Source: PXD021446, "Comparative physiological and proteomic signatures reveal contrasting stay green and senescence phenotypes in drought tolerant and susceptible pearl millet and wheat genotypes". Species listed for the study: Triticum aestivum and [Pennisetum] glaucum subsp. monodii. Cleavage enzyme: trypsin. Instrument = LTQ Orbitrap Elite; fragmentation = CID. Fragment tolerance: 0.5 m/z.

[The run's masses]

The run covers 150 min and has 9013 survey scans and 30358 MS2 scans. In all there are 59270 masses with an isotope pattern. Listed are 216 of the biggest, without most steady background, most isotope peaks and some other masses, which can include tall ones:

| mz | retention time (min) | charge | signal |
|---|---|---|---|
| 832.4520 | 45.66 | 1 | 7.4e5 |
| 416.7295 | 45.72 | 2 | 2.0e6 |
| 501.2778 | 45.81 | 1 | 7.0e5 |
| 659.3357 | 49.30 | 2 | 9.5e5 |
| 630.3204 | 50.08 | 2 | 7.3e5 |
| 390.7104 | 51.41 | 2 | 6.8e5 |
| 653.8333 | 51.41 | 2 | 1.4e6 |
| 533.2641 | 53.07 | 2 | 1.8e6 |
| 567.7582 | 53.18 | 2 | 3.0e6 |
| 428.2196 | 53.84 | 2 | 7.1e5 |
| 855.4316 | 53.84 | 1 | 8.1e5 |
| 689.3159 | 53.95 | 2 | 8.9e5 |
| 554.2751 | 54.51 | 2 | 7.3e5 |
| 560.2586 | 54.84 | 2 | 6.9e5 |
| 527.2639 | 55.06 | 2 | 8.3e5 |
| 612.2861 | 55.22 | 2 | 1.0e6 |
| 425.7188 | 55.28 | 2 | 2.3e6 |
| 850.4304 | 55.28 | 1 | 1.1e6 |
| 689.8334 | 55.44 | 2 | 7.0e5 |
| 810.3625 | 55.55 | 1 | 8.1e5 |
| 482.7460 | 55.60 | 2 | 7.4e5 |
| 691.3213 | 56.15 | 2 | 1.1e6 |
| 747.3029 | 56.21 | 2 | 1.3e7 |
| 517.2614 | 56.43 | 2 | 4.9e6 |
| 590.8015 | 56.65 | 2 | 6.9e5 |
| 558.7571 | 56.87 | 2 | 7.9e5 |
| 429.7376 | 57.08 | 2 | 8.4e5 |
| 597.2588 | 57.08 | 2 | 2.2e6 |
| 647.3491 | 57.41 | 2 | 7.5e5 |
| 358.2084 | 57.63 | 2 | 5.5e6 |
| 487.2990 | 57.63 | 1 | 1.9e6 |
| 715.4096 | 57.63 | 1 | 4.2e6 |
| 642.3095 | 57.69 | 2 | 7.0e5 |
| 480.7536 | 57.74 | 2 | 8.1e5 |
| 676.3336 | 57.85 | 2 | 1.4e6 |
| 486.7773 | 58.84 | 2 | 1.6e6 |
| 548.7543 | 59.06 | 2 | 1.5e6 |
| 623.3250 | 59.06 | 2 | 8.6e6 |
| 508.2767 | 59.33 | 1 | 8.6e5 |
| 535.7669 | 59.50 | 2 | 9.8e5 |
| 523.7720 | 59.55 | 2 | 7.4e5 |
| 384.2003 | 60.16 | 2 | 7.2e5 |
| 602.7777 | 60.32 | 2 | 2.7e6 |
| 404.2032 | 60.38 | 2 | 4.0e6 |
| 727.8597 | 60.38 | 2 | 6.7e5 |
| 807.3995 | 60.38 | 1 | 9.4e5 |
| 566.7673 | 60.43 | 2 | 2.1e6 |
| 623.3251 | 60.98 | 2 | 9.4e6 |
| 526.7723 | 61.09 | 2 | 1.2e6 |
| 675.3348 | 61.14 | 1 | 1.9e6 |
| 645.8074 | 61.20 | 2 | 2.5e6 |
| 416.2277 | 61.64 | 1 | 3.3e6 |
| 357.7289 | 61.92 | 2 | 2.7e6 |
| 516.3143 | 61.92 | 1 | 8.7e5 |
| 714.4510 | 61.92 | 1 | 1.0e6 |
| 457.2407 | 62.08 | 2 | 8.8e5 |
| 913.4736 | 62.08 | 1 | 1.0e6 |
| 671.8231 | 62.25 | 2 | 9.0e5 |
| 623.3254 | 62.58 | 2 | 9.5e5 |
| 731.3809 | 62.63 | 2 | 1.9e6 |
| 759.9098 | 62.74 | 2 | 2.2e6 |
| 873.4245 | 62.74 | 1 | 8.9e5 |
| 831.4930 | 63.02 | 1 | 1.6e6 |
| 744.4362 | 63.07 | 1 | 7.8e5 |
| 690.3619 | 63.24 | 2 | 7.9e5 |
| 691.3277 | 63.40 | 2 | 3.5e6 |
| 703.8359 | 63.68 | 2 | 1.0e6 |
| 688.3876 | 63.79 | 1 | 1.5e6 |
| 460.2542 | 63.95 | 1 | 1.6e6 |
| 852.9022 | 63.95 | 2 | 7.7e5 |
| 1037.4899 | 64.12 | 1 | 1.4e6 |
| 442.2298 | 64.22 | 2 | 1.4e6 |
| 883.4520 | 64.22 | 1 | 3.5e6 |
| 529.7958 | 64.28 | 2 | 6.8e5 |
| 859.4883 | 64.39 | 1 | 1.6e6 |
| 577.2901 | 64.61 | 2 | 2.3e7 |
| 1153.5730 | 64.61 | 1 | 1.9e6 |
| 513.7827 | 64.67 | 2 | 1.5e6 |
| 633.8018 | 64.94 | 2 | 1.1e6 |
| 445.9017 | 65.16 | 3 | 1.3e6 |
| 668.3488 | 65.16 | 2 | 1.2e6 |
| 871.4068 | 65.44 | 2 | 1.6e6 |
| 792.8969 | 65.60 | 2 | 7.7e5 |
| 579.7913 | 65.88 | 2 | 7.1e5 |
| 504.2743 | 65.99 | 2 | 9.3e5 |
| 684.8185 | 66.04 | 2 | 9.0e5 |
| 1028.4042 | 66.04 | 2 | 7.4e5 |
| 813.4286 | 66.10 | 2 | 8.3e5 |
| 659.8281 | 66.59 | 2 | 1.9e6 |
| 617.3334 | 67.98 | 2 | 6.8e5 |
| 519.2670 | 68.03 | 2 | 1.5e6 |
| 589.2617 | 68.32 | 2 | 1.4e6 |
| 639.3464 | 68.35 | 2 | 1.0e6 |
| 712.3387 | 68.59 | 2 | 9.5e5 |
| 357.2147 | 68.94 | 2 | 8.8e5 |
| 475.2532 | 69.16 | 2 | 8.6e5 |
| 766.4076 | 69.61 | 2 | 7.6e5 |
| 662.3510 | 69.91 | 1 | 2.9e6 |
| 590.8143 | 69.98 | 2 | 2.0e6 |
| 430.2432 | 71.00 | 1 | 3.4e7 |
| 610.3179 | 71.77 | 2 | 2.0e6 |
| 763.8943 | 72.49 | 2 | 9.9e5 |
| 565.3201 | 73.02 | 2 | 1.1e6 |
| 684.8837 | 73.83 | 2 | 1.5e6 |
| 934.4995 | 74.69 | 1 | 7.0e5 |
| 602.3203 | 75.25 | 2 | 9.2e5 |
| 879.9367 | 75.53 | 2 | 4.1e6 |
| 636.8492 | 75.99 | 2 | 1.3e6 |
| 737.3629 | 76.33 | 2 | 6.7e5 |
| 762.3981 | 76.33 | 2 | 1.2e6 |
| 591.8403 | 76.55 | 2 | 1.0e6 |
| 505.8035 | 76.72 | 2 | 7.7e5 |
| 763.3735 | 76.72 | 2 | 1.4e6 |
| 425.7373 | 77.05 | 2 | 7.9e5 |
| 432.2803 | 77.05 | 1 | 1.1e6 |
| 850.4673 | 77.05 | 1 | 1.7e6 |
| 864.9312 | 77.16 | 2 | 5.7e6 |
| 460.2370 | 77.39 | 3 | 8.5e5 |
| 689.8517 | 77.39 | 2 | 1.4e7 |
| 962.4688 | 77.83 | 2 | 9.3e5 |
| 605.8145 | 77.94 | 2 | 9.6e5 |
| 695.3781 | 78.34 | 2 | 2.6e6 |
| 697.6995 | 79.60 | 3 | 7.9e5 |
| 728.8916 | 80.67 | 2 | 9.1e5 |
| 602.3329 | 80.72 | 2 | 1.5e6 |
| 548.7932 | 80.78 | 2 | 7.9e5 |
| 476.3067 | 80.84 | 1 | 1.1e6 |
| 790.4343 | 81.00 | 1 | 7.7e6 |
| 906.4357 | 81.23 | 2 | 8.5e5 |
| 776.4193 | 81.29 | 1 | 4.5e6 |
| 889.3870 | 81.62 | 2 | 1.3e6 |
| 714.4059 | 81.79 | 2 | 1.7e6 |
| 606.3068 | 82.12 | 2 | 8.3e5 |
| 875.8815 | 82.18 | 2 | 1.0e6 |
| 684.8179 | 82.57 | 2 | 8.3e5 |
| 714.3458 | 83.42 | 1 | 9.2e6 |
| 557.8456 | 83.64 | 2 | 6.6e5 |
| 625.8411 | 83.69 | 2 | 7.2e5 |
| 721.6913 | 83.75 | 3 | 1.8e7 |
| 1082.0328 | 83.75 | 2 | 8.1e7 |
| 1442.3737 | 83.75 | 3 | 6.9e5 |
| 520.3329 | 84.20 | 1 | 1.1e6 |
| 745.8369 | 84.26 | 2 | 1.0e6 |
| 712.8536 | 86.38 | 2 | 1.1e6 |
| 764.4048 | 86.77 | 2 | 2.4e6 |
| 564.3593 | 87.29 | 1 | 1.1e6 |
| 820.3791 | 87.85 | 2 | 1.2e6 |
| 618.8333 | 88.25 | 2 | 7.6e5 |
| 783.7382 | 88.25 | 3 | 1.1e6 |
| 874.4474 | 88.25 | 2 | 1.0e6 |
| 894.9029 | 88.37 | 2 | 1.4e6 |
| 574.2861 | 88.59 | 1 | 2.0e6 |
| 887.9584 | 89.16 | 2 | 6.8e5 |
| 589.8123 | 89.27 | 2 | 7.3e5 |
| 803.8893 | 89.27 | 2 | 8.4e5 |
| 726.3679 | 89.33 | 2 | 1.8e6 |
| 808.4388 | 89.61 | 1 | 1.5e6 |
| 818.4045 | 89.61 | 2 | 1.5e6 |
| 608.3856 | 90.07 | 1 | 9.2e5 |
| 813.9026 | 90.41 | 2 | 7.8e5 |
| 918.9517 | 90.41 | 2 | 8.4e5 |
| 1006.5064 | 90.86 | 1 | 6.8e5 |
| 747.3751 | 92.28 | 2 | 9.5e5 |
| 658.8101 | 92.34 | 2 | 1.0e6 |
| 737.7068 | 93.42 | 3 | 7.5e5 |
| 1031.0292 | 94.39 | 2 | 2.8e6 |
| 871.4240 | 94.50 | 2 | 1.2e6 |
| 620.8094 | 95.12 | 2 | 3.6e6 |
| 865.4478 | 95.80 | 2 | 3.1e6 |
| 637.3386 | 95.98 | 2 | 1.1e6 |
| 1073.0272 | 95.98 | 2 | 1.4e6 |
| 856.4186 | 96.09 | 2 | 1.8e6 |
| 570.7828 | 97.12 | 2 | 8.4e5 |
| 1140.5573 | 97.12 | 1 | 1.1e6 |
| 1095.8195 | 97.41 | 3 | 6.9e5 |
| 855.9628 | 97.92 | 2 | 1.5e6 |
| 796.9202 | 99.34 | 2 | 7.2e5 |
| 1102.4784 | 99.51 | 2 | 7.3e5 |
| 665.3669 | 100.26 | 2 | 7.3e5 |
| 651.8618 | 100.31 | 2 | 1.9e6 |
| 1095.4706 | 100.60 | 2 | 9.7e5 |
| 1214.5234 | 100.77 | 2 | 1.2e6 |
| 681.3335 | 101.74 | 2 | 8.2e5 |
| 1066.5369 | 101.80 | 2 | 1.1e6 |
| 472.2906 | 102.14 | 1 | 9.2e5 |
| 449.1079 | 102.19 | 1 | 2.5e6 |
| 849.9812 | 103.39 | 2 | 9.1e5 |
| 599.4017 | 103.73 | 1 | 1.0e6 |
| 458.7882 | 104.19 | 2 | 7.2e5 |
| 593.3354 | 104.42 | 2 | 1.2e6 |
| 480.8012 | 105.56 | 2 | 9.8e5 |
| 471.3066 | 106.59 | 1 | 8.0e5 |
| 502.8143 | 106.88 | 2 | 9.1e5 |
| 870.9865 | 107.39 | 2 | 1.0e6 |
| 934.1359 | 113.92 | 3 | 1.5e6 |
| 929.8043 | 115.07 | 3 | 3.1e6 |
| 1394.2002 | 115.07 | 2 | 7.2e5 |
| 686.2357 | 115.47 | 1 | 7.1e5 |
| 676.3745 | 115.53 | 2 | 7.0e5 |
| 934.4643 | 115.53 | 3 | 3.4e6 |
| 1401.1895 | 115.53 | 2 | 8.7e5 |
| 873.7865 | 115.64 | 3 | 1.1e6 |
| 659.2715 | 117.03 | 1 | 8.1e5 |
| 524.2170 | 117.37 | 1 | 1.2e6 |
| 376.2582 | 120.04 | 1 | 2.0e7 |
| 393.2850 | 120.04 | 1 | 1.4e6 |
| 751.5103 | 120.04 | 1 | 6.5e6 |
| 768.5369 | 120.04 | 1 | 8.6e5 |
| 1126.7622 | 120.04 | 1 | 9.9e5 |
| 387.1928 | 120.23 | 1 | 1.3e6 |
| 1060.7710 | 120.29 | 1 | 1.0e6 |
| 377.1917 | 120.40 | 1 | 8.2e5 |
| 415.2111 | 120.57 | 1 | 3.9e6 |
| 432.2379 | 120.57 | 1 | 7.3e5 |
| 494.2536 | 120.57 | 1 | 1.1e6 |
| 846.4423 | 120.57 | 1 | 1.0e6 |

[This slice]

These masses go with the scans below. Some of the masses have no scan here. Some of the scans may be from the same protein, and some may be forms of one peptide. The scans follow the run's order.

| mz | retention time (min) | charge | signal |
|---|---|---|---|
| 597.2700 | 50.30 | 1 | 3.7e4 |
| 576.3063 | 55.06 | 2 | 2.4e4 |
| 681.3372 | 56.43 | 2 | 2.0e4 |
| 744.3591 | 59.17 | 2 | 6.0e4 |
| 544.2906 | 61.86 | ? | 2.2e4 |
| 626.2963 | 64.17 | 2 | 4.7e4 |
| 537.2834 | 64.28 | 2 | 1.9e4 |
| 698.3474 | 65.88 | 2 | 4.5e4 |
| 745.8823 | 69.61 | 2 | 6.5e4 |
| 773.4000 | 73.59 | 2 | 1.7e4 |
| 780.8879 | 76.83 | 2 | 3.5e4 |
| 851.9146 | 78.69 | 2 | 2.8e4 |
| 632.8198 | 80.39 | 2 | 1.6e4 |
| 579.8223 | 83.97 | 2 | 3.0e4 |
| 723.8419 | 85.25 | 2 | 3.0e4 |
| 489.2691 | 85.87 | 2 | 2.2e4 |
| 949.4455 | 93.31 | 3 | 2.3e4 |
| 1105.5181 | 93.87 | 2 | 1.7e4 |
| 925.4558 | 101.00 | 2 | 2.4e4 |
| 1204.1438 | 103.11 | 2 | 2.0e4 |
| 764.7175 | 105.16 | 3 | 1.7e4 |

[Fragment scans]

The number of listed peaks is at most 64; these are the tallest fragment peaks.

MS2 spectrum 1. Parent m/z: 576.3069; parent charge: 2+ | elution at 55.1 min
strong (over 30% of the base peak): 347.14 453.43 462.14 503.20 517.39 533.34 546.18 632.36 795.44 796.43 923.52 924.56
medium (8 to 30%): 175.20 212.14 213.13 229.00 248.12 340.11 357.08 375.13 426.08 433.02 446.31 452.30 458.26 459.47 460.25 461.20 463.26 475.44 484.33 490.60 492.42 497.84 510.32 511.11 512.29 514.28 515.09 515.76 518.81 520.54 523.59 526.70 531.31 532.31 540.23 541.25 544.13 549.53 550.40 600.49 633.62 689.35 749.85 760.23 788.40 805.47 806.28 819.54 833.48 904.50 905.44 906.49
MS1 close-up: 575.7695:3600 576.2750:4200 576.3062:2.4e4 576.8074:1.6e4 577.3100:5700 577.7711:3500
Candidates, best first: {"GK(+43.01)QYDAVVTK": "80%", "(+43.01)-GKQYDAVVTK": "10%"}
Peak labels for the first candidate: y2 = 248.12, y3 = 347.14, y4 = 446.31, y5 = 517.39, y6 = 632.36, y7 = 795.44, y8 = 923.52, y8 2+ = 462.14, b2 = 229.00, b3 = 357.08, b7 = 805.47, b8 = 904.50, y8-NH3 = 906.49, b2-NH3 = 212.14, b3-NH3 = 340.11, b4-NH3 = 503.20, b7-NH3 = 788.40, y7 iso1 = 796.43, b7 iso1 = 806.28, y8 iso1 = 924.56

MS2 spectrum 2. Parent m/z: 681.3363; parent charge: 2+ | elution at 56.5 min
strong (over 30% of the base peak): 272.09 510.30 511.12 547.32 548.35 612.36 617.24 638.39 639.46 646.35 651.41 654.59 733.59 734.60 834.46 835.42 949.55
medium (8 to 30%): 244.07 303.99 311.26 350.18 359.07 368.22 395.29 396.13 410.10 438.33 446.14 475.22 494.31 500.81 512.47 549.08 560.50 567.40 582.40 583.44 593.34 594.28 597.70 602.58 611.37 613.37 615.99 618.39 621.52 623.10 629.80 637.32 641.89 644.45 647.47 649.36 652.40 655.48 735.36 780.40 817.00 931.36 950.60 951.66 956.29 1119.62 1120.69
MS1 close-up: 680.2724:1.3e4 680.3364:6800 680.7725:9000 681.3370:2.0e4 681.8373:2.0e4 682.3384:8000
Candidates, best first: {"QNGLDTSVTSSPR": "99%"}
Peak labels: y4 = 446.14, y5 = 547.32, y6 = 646.35, y7 = 733.59, y8 = 834.46, y9 = 949.55, y9 2+ = 475.22, y11 = 1119.62, y11 2+ = 560.50, y12 2+ = 617.24, b4-H2O = 395.29, b4-NH3 = 396.13, b5-H2O = 510.30, b6-H2O = 611.37, a3 or y2 = 272.09, y5 iso1 = 548.35, y6 iso1 = 647.47, y7 iso1 = 734.60, y8 iso1 = 835.42, y9 iso1 = 950.60

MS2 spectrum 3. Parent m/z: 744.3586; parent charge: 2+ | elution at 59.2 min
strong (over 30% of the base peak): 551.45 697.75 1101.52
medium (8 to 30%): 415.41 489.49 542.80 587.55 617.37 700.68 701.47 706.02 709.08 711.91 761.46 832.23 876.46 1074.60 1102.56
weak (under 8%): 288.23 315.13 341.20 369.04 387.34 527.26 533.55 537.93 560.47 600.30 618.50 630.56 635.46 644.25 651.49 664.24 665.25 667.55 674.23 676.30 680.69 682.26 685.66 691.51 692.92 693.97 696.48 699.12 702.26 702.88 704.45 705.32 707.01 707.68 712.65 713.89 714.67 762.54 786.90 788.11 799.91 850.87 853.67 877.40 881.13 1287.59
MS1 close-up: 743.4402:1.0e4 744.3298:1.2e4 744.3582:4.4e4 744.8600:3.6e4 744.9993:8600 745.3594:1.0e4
Candidates, best first: {"SLGEPQDGSGAGGLSR": "99%"}
Peak labels: y5 = 489.49, y6 = 560.47, y7 = 617.37, y8 = 704.45, y9 = 761.46, y10 = 876.46, y12 = 1101.52, y12 2+ = 551.45, y14 = 1287.59, b4 = 387.34, y7-NH3 = 600.30, y7 iso1 = 618.50, y9 iso1 = 762.54, y10 iso1 = 877.40, y12 iso1 = 1102.56

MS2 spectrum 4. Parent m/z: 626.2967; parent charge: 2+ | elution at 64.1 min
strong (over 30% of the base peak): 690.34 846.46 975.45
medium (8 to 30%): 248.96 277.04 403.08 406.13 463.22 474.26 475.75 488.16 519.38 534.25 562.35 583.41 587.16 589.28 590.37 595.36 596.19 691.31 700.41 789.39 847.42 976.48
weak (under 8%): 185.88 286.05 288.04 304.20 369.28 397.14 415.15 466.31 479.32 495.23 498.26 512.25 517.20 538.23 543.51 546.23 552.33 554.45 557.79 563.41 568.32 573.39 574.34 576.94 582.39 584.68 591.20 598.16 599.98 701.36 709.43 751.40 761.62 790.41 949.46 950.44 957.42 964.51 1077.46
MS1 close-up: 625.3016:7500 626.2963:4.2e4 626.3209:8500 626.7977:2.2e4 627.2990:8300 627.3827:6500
Candidates, best first: {"FEEGVTDAVER": "99%"}
Peak labels: y2 = 304.20, y3 = 403.08, y4 = 474.26, y5 = 589.28, y6 = 690.34, y7 = 789.39, y8 = 846.46, y9 = 975.45, y9 2+ = 488.16, b2 = 277.04, b3 = 406.13, b4 = 463.22, b5 = 562.35, b10 = 1077.46, y9-H2O = 957.42, a2 = 248.96, a5 = 534.25, b5 iso1 = 563.41, y6 iso1 = 691.31, y7 iso1 = 790.41, y8 iso1 = 847.42, y9 iso1 = 976.48

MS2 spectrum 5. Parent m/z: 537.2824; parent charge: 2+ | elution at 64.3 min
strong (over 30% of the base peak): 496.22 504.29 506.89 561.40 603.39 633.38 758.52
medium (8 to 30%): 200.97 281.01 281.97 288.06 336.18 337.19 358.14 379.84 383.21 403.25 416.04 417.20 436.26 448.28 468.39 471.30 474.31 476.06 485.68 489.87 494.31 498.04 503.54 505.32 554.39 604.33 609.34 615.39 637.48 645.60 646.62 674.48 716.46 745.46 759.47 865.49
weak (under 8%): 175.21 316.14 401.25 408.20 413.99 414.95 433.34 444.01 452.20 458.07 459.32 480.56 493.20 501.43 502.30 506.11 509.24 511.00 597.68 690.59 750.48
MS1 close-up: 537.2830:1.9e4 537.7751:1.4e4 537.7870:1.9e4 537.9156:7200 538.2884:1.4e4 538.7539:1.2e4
Candidates, best first: {"NDQIVTDLR": "95%"}
Peak labels: y1 = 175.21, y3 = 403.25, y4 = 504.29, y5 = 603.39, y6 = 716.46, b3 = 358.14, b4 = 471.30, y4 iso1 = 505.32, y5 iso1 = 604.33

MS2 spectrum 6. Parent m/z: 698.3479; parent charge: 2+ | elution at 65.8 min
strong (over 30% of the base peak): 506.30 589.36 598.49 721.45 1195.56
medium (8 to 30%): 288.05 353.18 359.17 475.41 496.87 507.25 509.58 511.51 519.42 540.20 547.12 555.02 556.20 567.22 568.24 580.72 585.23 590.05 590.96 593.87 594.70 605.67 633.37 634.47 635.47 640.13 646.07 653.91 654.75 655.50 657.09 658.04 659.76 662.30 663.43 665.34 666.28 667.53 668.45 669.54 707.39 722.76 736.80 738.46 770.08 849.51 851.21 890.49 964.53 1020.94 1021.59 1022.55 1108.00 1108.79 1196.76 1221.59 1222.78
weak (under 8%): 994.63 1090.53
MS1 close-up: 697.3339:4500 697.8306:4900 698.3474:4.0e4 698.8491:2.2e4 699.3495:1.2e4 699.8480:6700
Candidates, best first: {"SISSGDQSQFAIR": "99%"}
Peak labels: y3 = 359.17, y4 = 506.30, y5 = 634.47, y6 = 721.45, y7 = 849.51, y8 = 964.53, y9 = 1021.59, y9 2+ = 511.51, y10 2+ = 555.02, y11 = 1195.56, y11 2+ = 598.49, b6 = 547.12, b9 = 890.49, b12 = 1221.59, y11-H2O 2+ = 589.36, y2 or b3 = 288.05, y4 iso1 = 507.25, y5 iso1 = 635.47, y9 iso1 = 1022.55, b12 iso1 = 1222.78

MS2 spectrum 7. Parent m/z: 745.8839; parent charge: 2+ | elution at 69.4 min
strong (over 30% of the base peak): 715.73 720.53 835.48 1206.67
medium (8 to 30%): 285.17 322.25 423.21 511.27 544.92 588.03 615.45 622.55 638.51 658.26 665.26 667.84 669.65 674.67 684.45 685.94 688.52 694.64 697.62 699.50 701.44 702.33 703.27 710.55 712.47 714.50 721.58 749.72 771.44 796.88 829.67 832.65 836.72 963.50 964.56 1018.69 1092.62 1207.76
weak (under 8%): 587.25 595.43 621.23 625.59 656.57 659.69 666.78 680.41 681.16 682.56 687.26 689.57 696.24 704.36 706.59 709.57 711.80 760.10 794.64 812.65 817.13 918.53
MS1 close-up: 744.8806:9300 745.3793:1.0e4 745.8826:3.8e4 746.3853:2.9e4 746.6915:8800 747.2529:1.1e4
Candidates, best first: {"IK(+43.01)NEQDPSLTFR": "80%", "(+43.01)-IKNEQDPSLTFR": "10%"}
Peak labels for the first candidate: y2 = 322.25, y3 = 423.21, y6 = 720.53, y7 = 835.48, y8 = 963.50, y9 = 1092.62, y10 = 1206.67, b2 = 285.17, b5 = 656.57, b6 = 771.44, y11-H2O 2+ = 680.41, b4-NH3 = 511.27, y6 iso1 = 721.58, y8 iso1 = 964.56, y10 iso1 = 1207.76

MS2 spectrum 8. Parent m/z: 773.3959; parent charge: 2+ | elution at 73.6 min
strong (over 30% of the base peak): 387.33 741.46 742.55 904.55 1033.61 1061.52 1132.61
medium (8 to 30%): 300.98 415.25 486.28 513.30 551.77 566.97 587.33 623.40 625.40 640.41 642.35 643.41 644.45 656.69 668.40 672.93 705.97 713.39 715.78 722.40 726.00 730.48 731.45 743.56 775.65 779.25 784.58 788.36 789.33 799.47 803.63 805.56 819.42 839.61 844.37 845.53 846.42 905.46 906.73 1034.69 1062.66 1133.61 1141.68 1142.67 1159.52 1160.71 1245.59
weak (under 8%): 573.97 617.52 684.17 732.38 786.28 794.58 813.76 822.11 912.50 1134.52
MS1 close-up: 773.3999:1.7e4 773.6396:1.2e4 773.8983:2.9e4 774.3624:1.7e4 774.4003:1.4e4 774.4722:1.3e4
Candidates, best first: {"SNVIVEYPGTVPDR": "99%"}
Peak labels: y3 = 387.33, y4 = 486.28, y5 = 587.33, y6 = 644.45, y7 = 741.46, y8 = 904.55, y9 = 1033.61, y10 = 1132.61, y10 2+ = 566.97, y11 = 1245.59, y11 2+ = 623.40, y12 2+ = 672.93, b5 = 513.30, b6 = 642.35, b7 = 805.56, b6-NH3 = 625.40, b11-H2O = 1141.68, y7 iso1 = 742.55, y8 iso1 = 905.46, y9 iso1 = 1034.69, y10 iso1 = 1133.61

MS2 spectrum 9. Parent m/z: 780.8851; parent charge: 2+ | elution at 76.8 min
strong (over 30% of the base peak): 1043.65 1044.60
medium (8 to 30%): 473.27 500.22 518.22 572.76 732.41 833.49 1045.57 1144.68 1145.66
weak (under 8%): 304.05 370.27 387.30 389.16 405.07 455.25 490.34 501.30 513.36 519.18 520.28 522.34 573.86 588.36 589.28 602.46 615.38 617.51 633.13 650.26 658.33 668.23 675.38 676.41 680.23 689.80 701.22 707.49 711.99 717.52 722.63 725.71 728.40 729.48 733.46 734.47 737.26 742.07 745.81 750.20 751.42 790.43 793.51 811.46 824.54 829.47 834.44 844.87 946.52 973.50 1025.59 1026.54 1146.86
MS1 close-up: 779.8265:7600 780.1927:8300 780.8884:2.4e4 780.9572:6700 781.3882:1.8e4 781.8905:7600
Candidates, best first: {"MGDITPLTGSN(+0.98)GQIR": "99%"}
Peak labels: y4 = 473.27, y5 = 588.36, y6 = 675.38, y7 = 732.41, y8 = 833.49, y9 = 946.52, y10 = 1043.65, y10 2+ = 522.34, y11 = 1144.68, y11 2+ = 572.76, b3 = 304.05, b5 = 518.22, b6 = 615.38, b7 = 728.40, b8 = 829.47, b10 = 973.50, y6-NH3 = 658.33, y10-H2O = 1025.59, b5-H2O = 500.22, b8-H2O = 811.46, a4 = 389.16, a5 = 490.34, b5-H2O iso1 = 501.30, b5 iso1 = 519.18, b7 iso1 = 729.48, y7 iso1 = 733.46, y8 iso1 = 834.44, y10 iso1 = 1044.60

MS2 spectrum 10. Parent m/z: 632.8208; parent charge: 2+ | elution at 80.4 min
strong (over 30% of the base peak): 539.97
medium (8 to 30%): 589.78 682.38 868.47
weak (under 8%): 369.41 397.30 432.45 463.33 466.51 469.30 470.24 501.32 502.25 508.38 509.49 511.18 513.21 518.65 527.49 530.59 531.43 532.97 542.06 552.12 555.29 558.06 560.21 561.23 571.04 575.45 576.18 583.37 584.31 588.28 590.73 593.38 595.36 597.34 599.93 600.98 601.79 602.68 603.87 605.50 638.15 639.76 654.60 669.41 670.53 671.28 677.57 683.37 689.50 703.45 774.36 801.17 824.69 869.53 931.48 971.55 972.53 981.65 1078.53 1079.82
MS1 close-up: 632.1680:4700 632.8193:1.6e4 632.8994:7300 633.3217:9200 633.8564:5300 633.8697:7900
Candidates, best first: {"GEPLWSSGYLR": "99%"}
Peak labels: y4 = 508.38, y5 = 595.36, y6 = 682.38, y7 = 868.47, y8 = 981.65, y9 = 1078.53, y9 2+ = 539.97, b4 = 397.30, b5 = 583.37, y4 iso1 = 509.49, y6 iso1 = 683.37, y7 iso1 = 869.53

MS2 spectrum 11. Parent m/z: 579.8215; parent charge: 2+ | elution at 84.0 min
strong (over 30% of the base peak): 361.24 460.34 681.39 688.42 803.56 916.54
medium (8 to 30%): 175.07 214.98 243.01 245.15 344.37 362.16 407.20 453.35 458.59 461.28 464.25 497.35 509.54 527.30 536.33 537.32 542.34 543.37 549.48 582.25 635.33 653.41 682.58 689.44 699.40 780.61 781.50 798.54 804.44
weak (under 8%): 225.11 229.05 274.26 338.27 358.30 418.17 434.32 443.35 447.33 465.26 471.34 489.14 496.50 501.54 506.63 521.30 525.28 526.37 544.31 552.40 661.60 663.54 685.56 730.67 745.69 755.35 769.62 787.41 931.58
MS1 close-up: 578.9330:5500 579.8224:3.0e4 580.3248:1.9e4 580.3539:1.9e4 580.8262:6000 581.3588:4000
Candidates, best first: {"ELLDEVVSVR": "99%"}
Peak labels: y1 = 175.07, y2 = 274.26, y3 = 361.24, y4 = 460.34, y6 = 688.42, y7 = 803.56, y8 = 916.54, b2 = 243.01, b4 = 471.34, b6 = 699.40, b7 = 798.54, y5-NH3 = 542.34, b2-H2O = 225.11, b3-H2O = 338.27, b4-H2O = 453.35, b5-H2O = 582.25, b6-H2O = 681.39, y3 iso1 = 362.16, y4 iso1 = 461.28, b6-H2O iso1 = 682.58, y6 iso1 = 689.44, y7 iso1 = 804.44

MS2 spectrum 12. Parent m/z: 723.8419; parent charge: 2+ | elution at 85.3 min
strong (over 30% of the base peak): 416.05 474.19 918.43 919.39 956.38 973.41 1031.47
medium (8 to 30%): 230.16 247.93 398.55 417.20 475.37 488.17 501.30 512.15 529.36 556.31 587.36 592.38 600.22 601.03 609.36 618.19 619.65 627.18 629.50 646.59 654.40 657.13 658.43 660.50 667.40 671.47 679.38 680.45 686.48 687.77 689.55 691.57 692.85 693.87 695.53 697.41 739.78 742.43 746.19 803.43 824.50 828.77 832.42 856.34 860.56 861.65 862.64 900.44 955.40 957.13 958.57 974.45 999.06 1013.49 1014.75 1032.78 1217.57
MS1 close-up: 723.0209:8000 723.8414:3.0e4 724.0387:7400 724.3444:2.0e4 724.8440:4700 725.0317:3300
Candidates, best first: {"DNWIDTDLPETK": "99%"}
Peak labels: y4 = 474.19, y5 = 587.36, y7 = 803.43, y8 = 918.43, y9 = 1031.47, y10 = 1217.57, y10 2+ = 609.36, b3 = 416.05, b4 = 529.36, b8 = 973.41, y8-H2O = 900.44, y9-H2O = 1013.49, b4-NH3 = 512.15, b5-NH3 = 627.18, b8-H2O = 955.40, b8-NH3 = 956.38, a4 = 501.30, b2 or y2-H2O = 230.16, b3 iso1 = 417.20, y4 iso1 = 475.37, y8 iso1 = 919.39, b8 iso1 = 974.45

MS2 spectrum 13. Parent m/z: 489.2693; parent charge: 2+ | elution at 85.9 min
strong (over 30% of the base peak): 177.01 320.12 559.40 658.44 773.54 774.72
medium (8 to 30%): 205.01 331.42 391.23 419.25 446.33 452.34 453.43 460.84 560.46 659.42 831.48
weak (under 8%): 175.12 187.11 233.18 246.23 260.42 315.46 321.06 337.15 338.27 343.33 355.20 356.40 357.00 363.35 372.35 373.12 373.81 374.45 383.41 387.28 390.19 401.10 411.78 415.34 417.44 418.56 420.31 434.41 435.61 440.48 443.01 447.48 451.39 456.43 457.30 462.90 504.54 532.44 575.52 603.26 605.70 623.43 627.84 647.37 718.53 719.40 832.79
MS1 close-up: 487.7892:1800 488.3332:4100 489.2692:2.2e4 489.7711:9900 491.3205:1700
Candidates, best first: {"GFDVIDAIK": "99%"}
Peak labels: y3 = 331.42, y4 = 446.33, y5 = 559.40, y6 = 658.44, y7 = 773.54, y8 2+ = 460.84, b2 = 205.01, b3 = 320.12, b4 = 419.25, b5 = 532.44, b6 = 647.37, b7 = 718.53, b8 = 831.48, b2-H2O = 187.11, a2 = 177.01, a4 = 391.23, b4 iso1 = 420.31, y4 iso1 = 447.48, y5 iso1 = 560.46, y6 iso1 = 659.42, y7 iso1 = 774.72

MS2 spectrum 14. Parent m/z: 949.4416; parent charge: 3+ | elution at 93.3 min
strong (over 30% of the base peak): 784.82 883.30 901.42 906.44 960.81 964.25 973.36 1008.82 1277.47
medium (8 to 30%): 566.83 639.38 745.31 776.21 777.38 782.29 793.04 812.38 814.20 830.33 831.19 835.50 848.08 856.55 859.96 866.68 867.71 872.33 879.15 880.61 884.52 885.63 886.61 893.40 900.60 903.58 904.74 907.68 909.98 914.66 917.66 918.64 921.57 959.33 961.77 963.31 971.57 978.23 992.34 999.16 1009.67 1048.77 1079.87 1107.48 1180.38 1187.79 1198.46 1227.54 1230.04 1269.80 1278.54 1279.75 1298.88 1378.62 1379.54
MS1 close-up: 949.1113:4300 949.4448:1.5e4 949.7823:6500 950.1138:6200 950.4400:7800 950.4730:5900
Candidates, best first: {"TAGSGDNNLAPLDLQTPTTFENDYYK with an M+1 precursor": "70%", "TAGSGDNNLAPLDLQ(+0.98)TPTTFENDYYK": "15%"}
Peak labels for the first candidate: y7 = 978.23, y9 = 1180.38, y10 = 1277.47, y10 2+ = 639.38, y11 = 1378.62, y16 2+ = 973.36, y17 2+ = 1008.82, b9 = 830.33, b10 = 901.42, b16 2+ = 784.82, b9-H2O = 812.38, y10 iso1 = 1278.54, y11 iso1 = 1379.54

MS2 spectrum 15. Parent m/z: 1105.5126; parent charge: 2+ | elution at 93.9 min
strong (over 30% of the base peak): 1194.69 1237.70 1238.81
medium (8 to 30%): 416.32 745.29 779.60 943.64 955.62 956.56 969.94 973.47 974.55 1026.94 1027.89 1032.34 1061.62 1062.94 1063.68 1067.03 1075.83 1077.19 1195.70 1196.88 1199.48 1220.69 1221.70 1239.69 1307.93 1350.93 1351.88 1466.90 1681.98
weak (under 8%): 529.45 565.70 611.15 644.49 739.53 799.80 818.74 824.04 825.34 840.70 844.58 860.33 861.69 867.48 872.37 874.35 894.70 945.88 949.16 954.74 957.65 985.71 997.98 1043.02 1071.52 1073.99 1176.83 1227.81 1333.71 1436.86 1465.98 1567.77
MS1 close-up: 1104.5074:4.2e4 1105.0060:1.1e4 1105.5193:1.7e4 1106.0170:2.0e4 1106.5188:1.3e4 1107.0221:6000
Compared with scan 12, this peptide measures about 763.34 Da heavier. The peaks in common include that scan's b3, b4 and b8. Moved by the same mass: scan 12's y4 to 1237.70 (y10 here), y5 to 1350.93 (y11 here), y8 to 1681.98 (y14 here).
Candidates, best first: {"DNWIDTDLPETK(+43.01)YDSNLK": "80%"}
Peak labels: y6 = 739.53, y10 = 1237.70, y11 = 1350.93, y12 = 1465.98, y14 = 1681.98, b3 = 416.32, b4 = 529.45, b5 = 644.49, b6 = 745.29, b7 = 860.33, b8 = 973.47, b10 = 1199.48, y10-NH3 = 1220.69, y11-NH3 = 1333.71, b8-H2O = 955.62, b8 iso1 = 974.55, y10-NH3 iso1 = 1221.70, y10 iso1 = 1238.81, y11 iso1 = 1351.88

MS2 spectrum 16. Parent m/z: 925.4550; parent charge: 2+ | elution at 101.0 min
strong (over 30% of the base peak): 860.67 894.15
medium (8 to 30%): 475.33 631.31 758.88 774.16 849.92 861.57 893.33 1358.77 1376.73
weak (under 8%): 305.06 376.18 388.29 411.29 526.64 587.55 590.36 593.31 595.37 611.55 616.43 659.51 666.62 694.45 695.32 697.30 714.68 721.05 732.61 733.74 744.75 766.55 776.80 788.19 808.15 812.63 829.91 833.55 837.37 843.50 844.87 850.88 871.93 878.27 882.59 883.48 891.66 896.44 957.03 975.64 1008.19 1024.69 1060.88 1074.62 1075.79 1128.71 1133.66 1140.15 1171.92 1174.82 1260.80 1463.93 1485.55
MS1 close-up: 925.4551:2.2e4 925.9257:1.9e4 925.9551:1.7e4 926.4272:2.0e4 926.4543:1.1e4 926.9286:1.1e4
Candidates, best first: {"(+42.01)-M(+15.99)DAVDSVVDPLREFAK": "99%"}
Peak labels: y7 = 860.67, y8 = 975.64, y9 = 1074.62, y10 2+ = 587.55, y11 = 1260.80, y11 2+ = 631.31, b2 = 305.06, b3 = 376.18, b4 = 475.33, b5 = 590.36, y12-NH3 = 1358.77, y7 iso1 = 861.57, y9 iso1 = 1075.79

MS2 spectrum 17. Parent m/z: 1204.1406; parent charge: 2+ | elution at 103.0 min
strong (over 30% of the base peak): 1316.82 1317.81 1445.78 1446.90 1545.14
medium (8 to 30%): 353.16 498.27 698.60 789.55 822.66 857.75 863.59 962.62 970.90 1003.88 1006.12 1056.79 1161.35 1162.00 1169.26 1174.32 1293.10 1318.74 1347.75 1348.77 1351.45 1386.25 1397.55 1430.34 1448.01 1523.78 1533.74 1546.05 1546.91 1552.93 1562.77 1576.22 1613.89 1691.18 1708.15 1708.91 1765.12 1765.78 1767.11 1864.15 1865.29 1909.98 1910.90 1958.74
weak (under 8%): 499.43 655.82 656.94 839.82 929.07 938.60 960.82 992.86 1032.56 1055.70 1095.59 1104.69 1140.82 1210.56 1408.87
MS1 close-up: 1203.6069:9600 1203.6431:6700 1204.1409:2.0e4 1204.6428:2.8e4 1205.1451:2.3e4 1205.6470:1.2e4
Candidates, best first: {"ATEEIVGYVEPYSITGSLPLIR": "90%"}
Peak labels: y4 = 498.27, y6 = 698.60, y10 = 1056.79, y12 = 1316.82, y13 = 1445.78, y14 = 1545.14, y15 = 1708.15, y16 = 1765.12, y17 = 1864.15, b8 = 863.59, b9 = 962.62, b18 = 1909.98, y8-NH3 = 839.82, b14-H2O = 1533.74, y4 iso1 = 499.43, y12 iso1 = 1317.81, y13 iso1 = 1446.90, y14 iso1 = 1546.05, y17 iso1 = 1865.29

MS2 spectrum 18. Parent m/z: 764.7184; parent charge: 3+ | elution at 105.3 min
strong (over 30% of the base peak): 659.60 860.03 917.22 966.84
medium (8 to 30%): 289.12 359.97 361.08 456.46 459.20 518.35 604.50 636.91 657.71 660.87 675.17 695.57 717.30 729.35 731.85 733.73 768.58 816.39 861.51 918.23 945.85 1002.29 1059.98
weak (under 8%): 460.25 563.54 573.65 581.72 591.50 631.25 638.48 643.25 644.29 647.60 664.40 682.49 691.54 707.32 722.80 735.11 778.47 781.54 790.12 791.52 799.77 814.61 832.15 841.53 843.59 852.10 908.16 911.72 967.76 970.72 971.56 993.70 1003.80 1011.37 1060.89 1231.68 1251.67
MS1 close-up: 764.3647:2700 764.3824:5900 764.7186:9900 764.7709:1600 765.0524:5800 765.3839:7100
Candidates, best first: {"(+43.01)-MDAVDSVVDPLREFAKDSVR": "80%"}
Peak labels: y6 = 675.17, y11 2+ = 659.60, y12 2+ = 717.30, y14 2+ = 816.39, y16 2+ = 917.22, y18 2+ = 1002.29, y4-NH3 = 459.20, y17 2+ or b17 2+ = 966.84, y19 2+ or b19 2+ = 1059.98

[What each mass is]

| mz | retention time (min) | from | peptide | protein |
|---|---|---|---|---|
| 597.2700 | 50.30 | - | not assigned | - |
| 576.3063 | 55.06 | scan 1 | GK(+43.01)QYDAVVTK (site uncertain) | Aminomethyltransferase (A0A9R1JBC1) |
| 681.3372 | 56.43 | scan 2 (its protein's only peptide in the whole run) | QNGLDTSVTSSPR | fructan beta-(2,1)-fructosidase (A0A9R1ETZ5) (rests on one peptide) |
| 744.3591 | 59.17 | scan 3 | SLGEPQDGSGAGGLSR | Homeobox domain-containing protein (A0A3B6HQS2) |
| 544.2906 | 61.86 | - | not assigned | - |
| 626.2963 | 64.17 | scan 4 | FEEGVTDAVER | Argininosuccinate lyase (A0A3B6HQN3) |
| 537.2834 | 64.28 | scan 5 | NDQIVTDLR | Argininosuccinate lyase (A0A3B6HQN3) |
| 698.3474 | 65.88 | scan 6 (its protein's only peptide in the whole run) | SISSGDQSQFAIR | ELYS-like domain-containing protein (A0A3B6JG58) (rests on one peptide) |
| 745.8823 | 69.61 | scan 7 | IK(+43.01)NEQDPSLTFR (site uncertain) | Succinate dehydrogenase [ubiquinone] iron-sulfur subunit, mitochondrial (A0A3B6RKB9) |
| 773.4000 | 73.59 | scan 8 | SNVIVEYPGTVPDR | a variant or close relative of Acetylornithine deacetylase (A0A9R1IKL6) |
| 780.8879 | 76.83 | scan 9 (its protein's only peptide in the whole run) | MGDITPLTGSN(+0.98)GQIR | Peroxidase (A0A9R1GTZ1) (rests on one peptide) |
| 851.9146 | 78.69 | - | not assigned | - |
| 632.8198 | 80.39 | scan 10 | GEPLWSSGYLR | Phosphatidylinositol-specific phospholipase C X domain-containing protein (A0A3B6LPX0) |
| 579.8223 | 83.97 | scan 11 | ELLDEVVSVR | Homeobox domain-containing protein (A0A3B6HQS2) |
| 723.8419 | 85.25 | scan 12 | DNWIDTDLPETK | Phosphatidylinositol-specific phospholipase C X domain-containing protein (A0A3B6LPX0) |
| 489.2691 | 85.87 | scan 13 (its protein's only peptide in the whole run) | GFDVIDAIK | Peroxidase (A0A9R1GTZ1) (rests on one peptide) |
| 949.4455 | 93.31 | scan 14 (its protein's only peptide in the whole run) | TAGSGDNNLAPLDLQTPTTFENDYYK with an M+1 precursor (uncertain) | Peroxidase (A0A9R1GTZ1) (rests on one peptide) |
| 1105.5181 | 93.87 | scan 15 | DNWIDTDLPETK(+43.01)YDSNLK (uncertain) | Phosphatidylinositol-specific phospholipase C X domain-containing protein (A0A3B6LPX0), if the peptide is right |
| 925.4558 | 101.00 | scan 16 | (+42.01)-M(+15.99)DAVDSVVDPLREFAK | Protein transport protein Sec61 subunit gamma (A0A9R1FF77) |
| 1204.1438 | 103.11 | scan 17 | ATEEIVGYVEPYSITGSLPLIR | Acetylornithine deacetylase (A0A9R1IKL6) |
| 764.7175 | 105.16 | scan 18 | (+43.01)-MDAVDSVVDPLREFAKDSVR (uncertain) | Protein transport protein Sec61 subunit gamma (A0A9R1FF77), if the peptide is right |

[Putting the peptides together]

- Scans 3 and 11: 2 peptides of Homeobox domain-containing protein (LOC123084823, A0A3B6HQS2, Triticum aestivum). These scans cover residues 170-179 and 298-313 of its 591 residues.
- Scans 4 and 5: 2 peptides of Argininosuccinate lyase (LOC123097688, A0A3B6HQN3, Triticum aestivum). These scans cover residues 65-75 and 166-174 of its 516 residues.
- Scans 8 and 17: 2 peptides of Acetylornithine deacetylase (CFC21_088793, A0A9R1IKL6, Triticum aestivum) or of its close relatives.
- Scans 9, 13 and 14: 3 peptides of Peroxidase (CFC21_061127, A0A9R1GTZ1, Triticum aestivum). These scans cover residues 99-107, 227-252 and 298-312 of its 319 residues.
- Scans 10 and 12: 2 peptides of Phosphatidylinositol-specific phospholipase C X domain-containing protein (LOC123112863, A0A3B6LPX0, Triticum aestivum). These scans cover residues 223-245 of its 338 residues. Scan 15 may belong here too.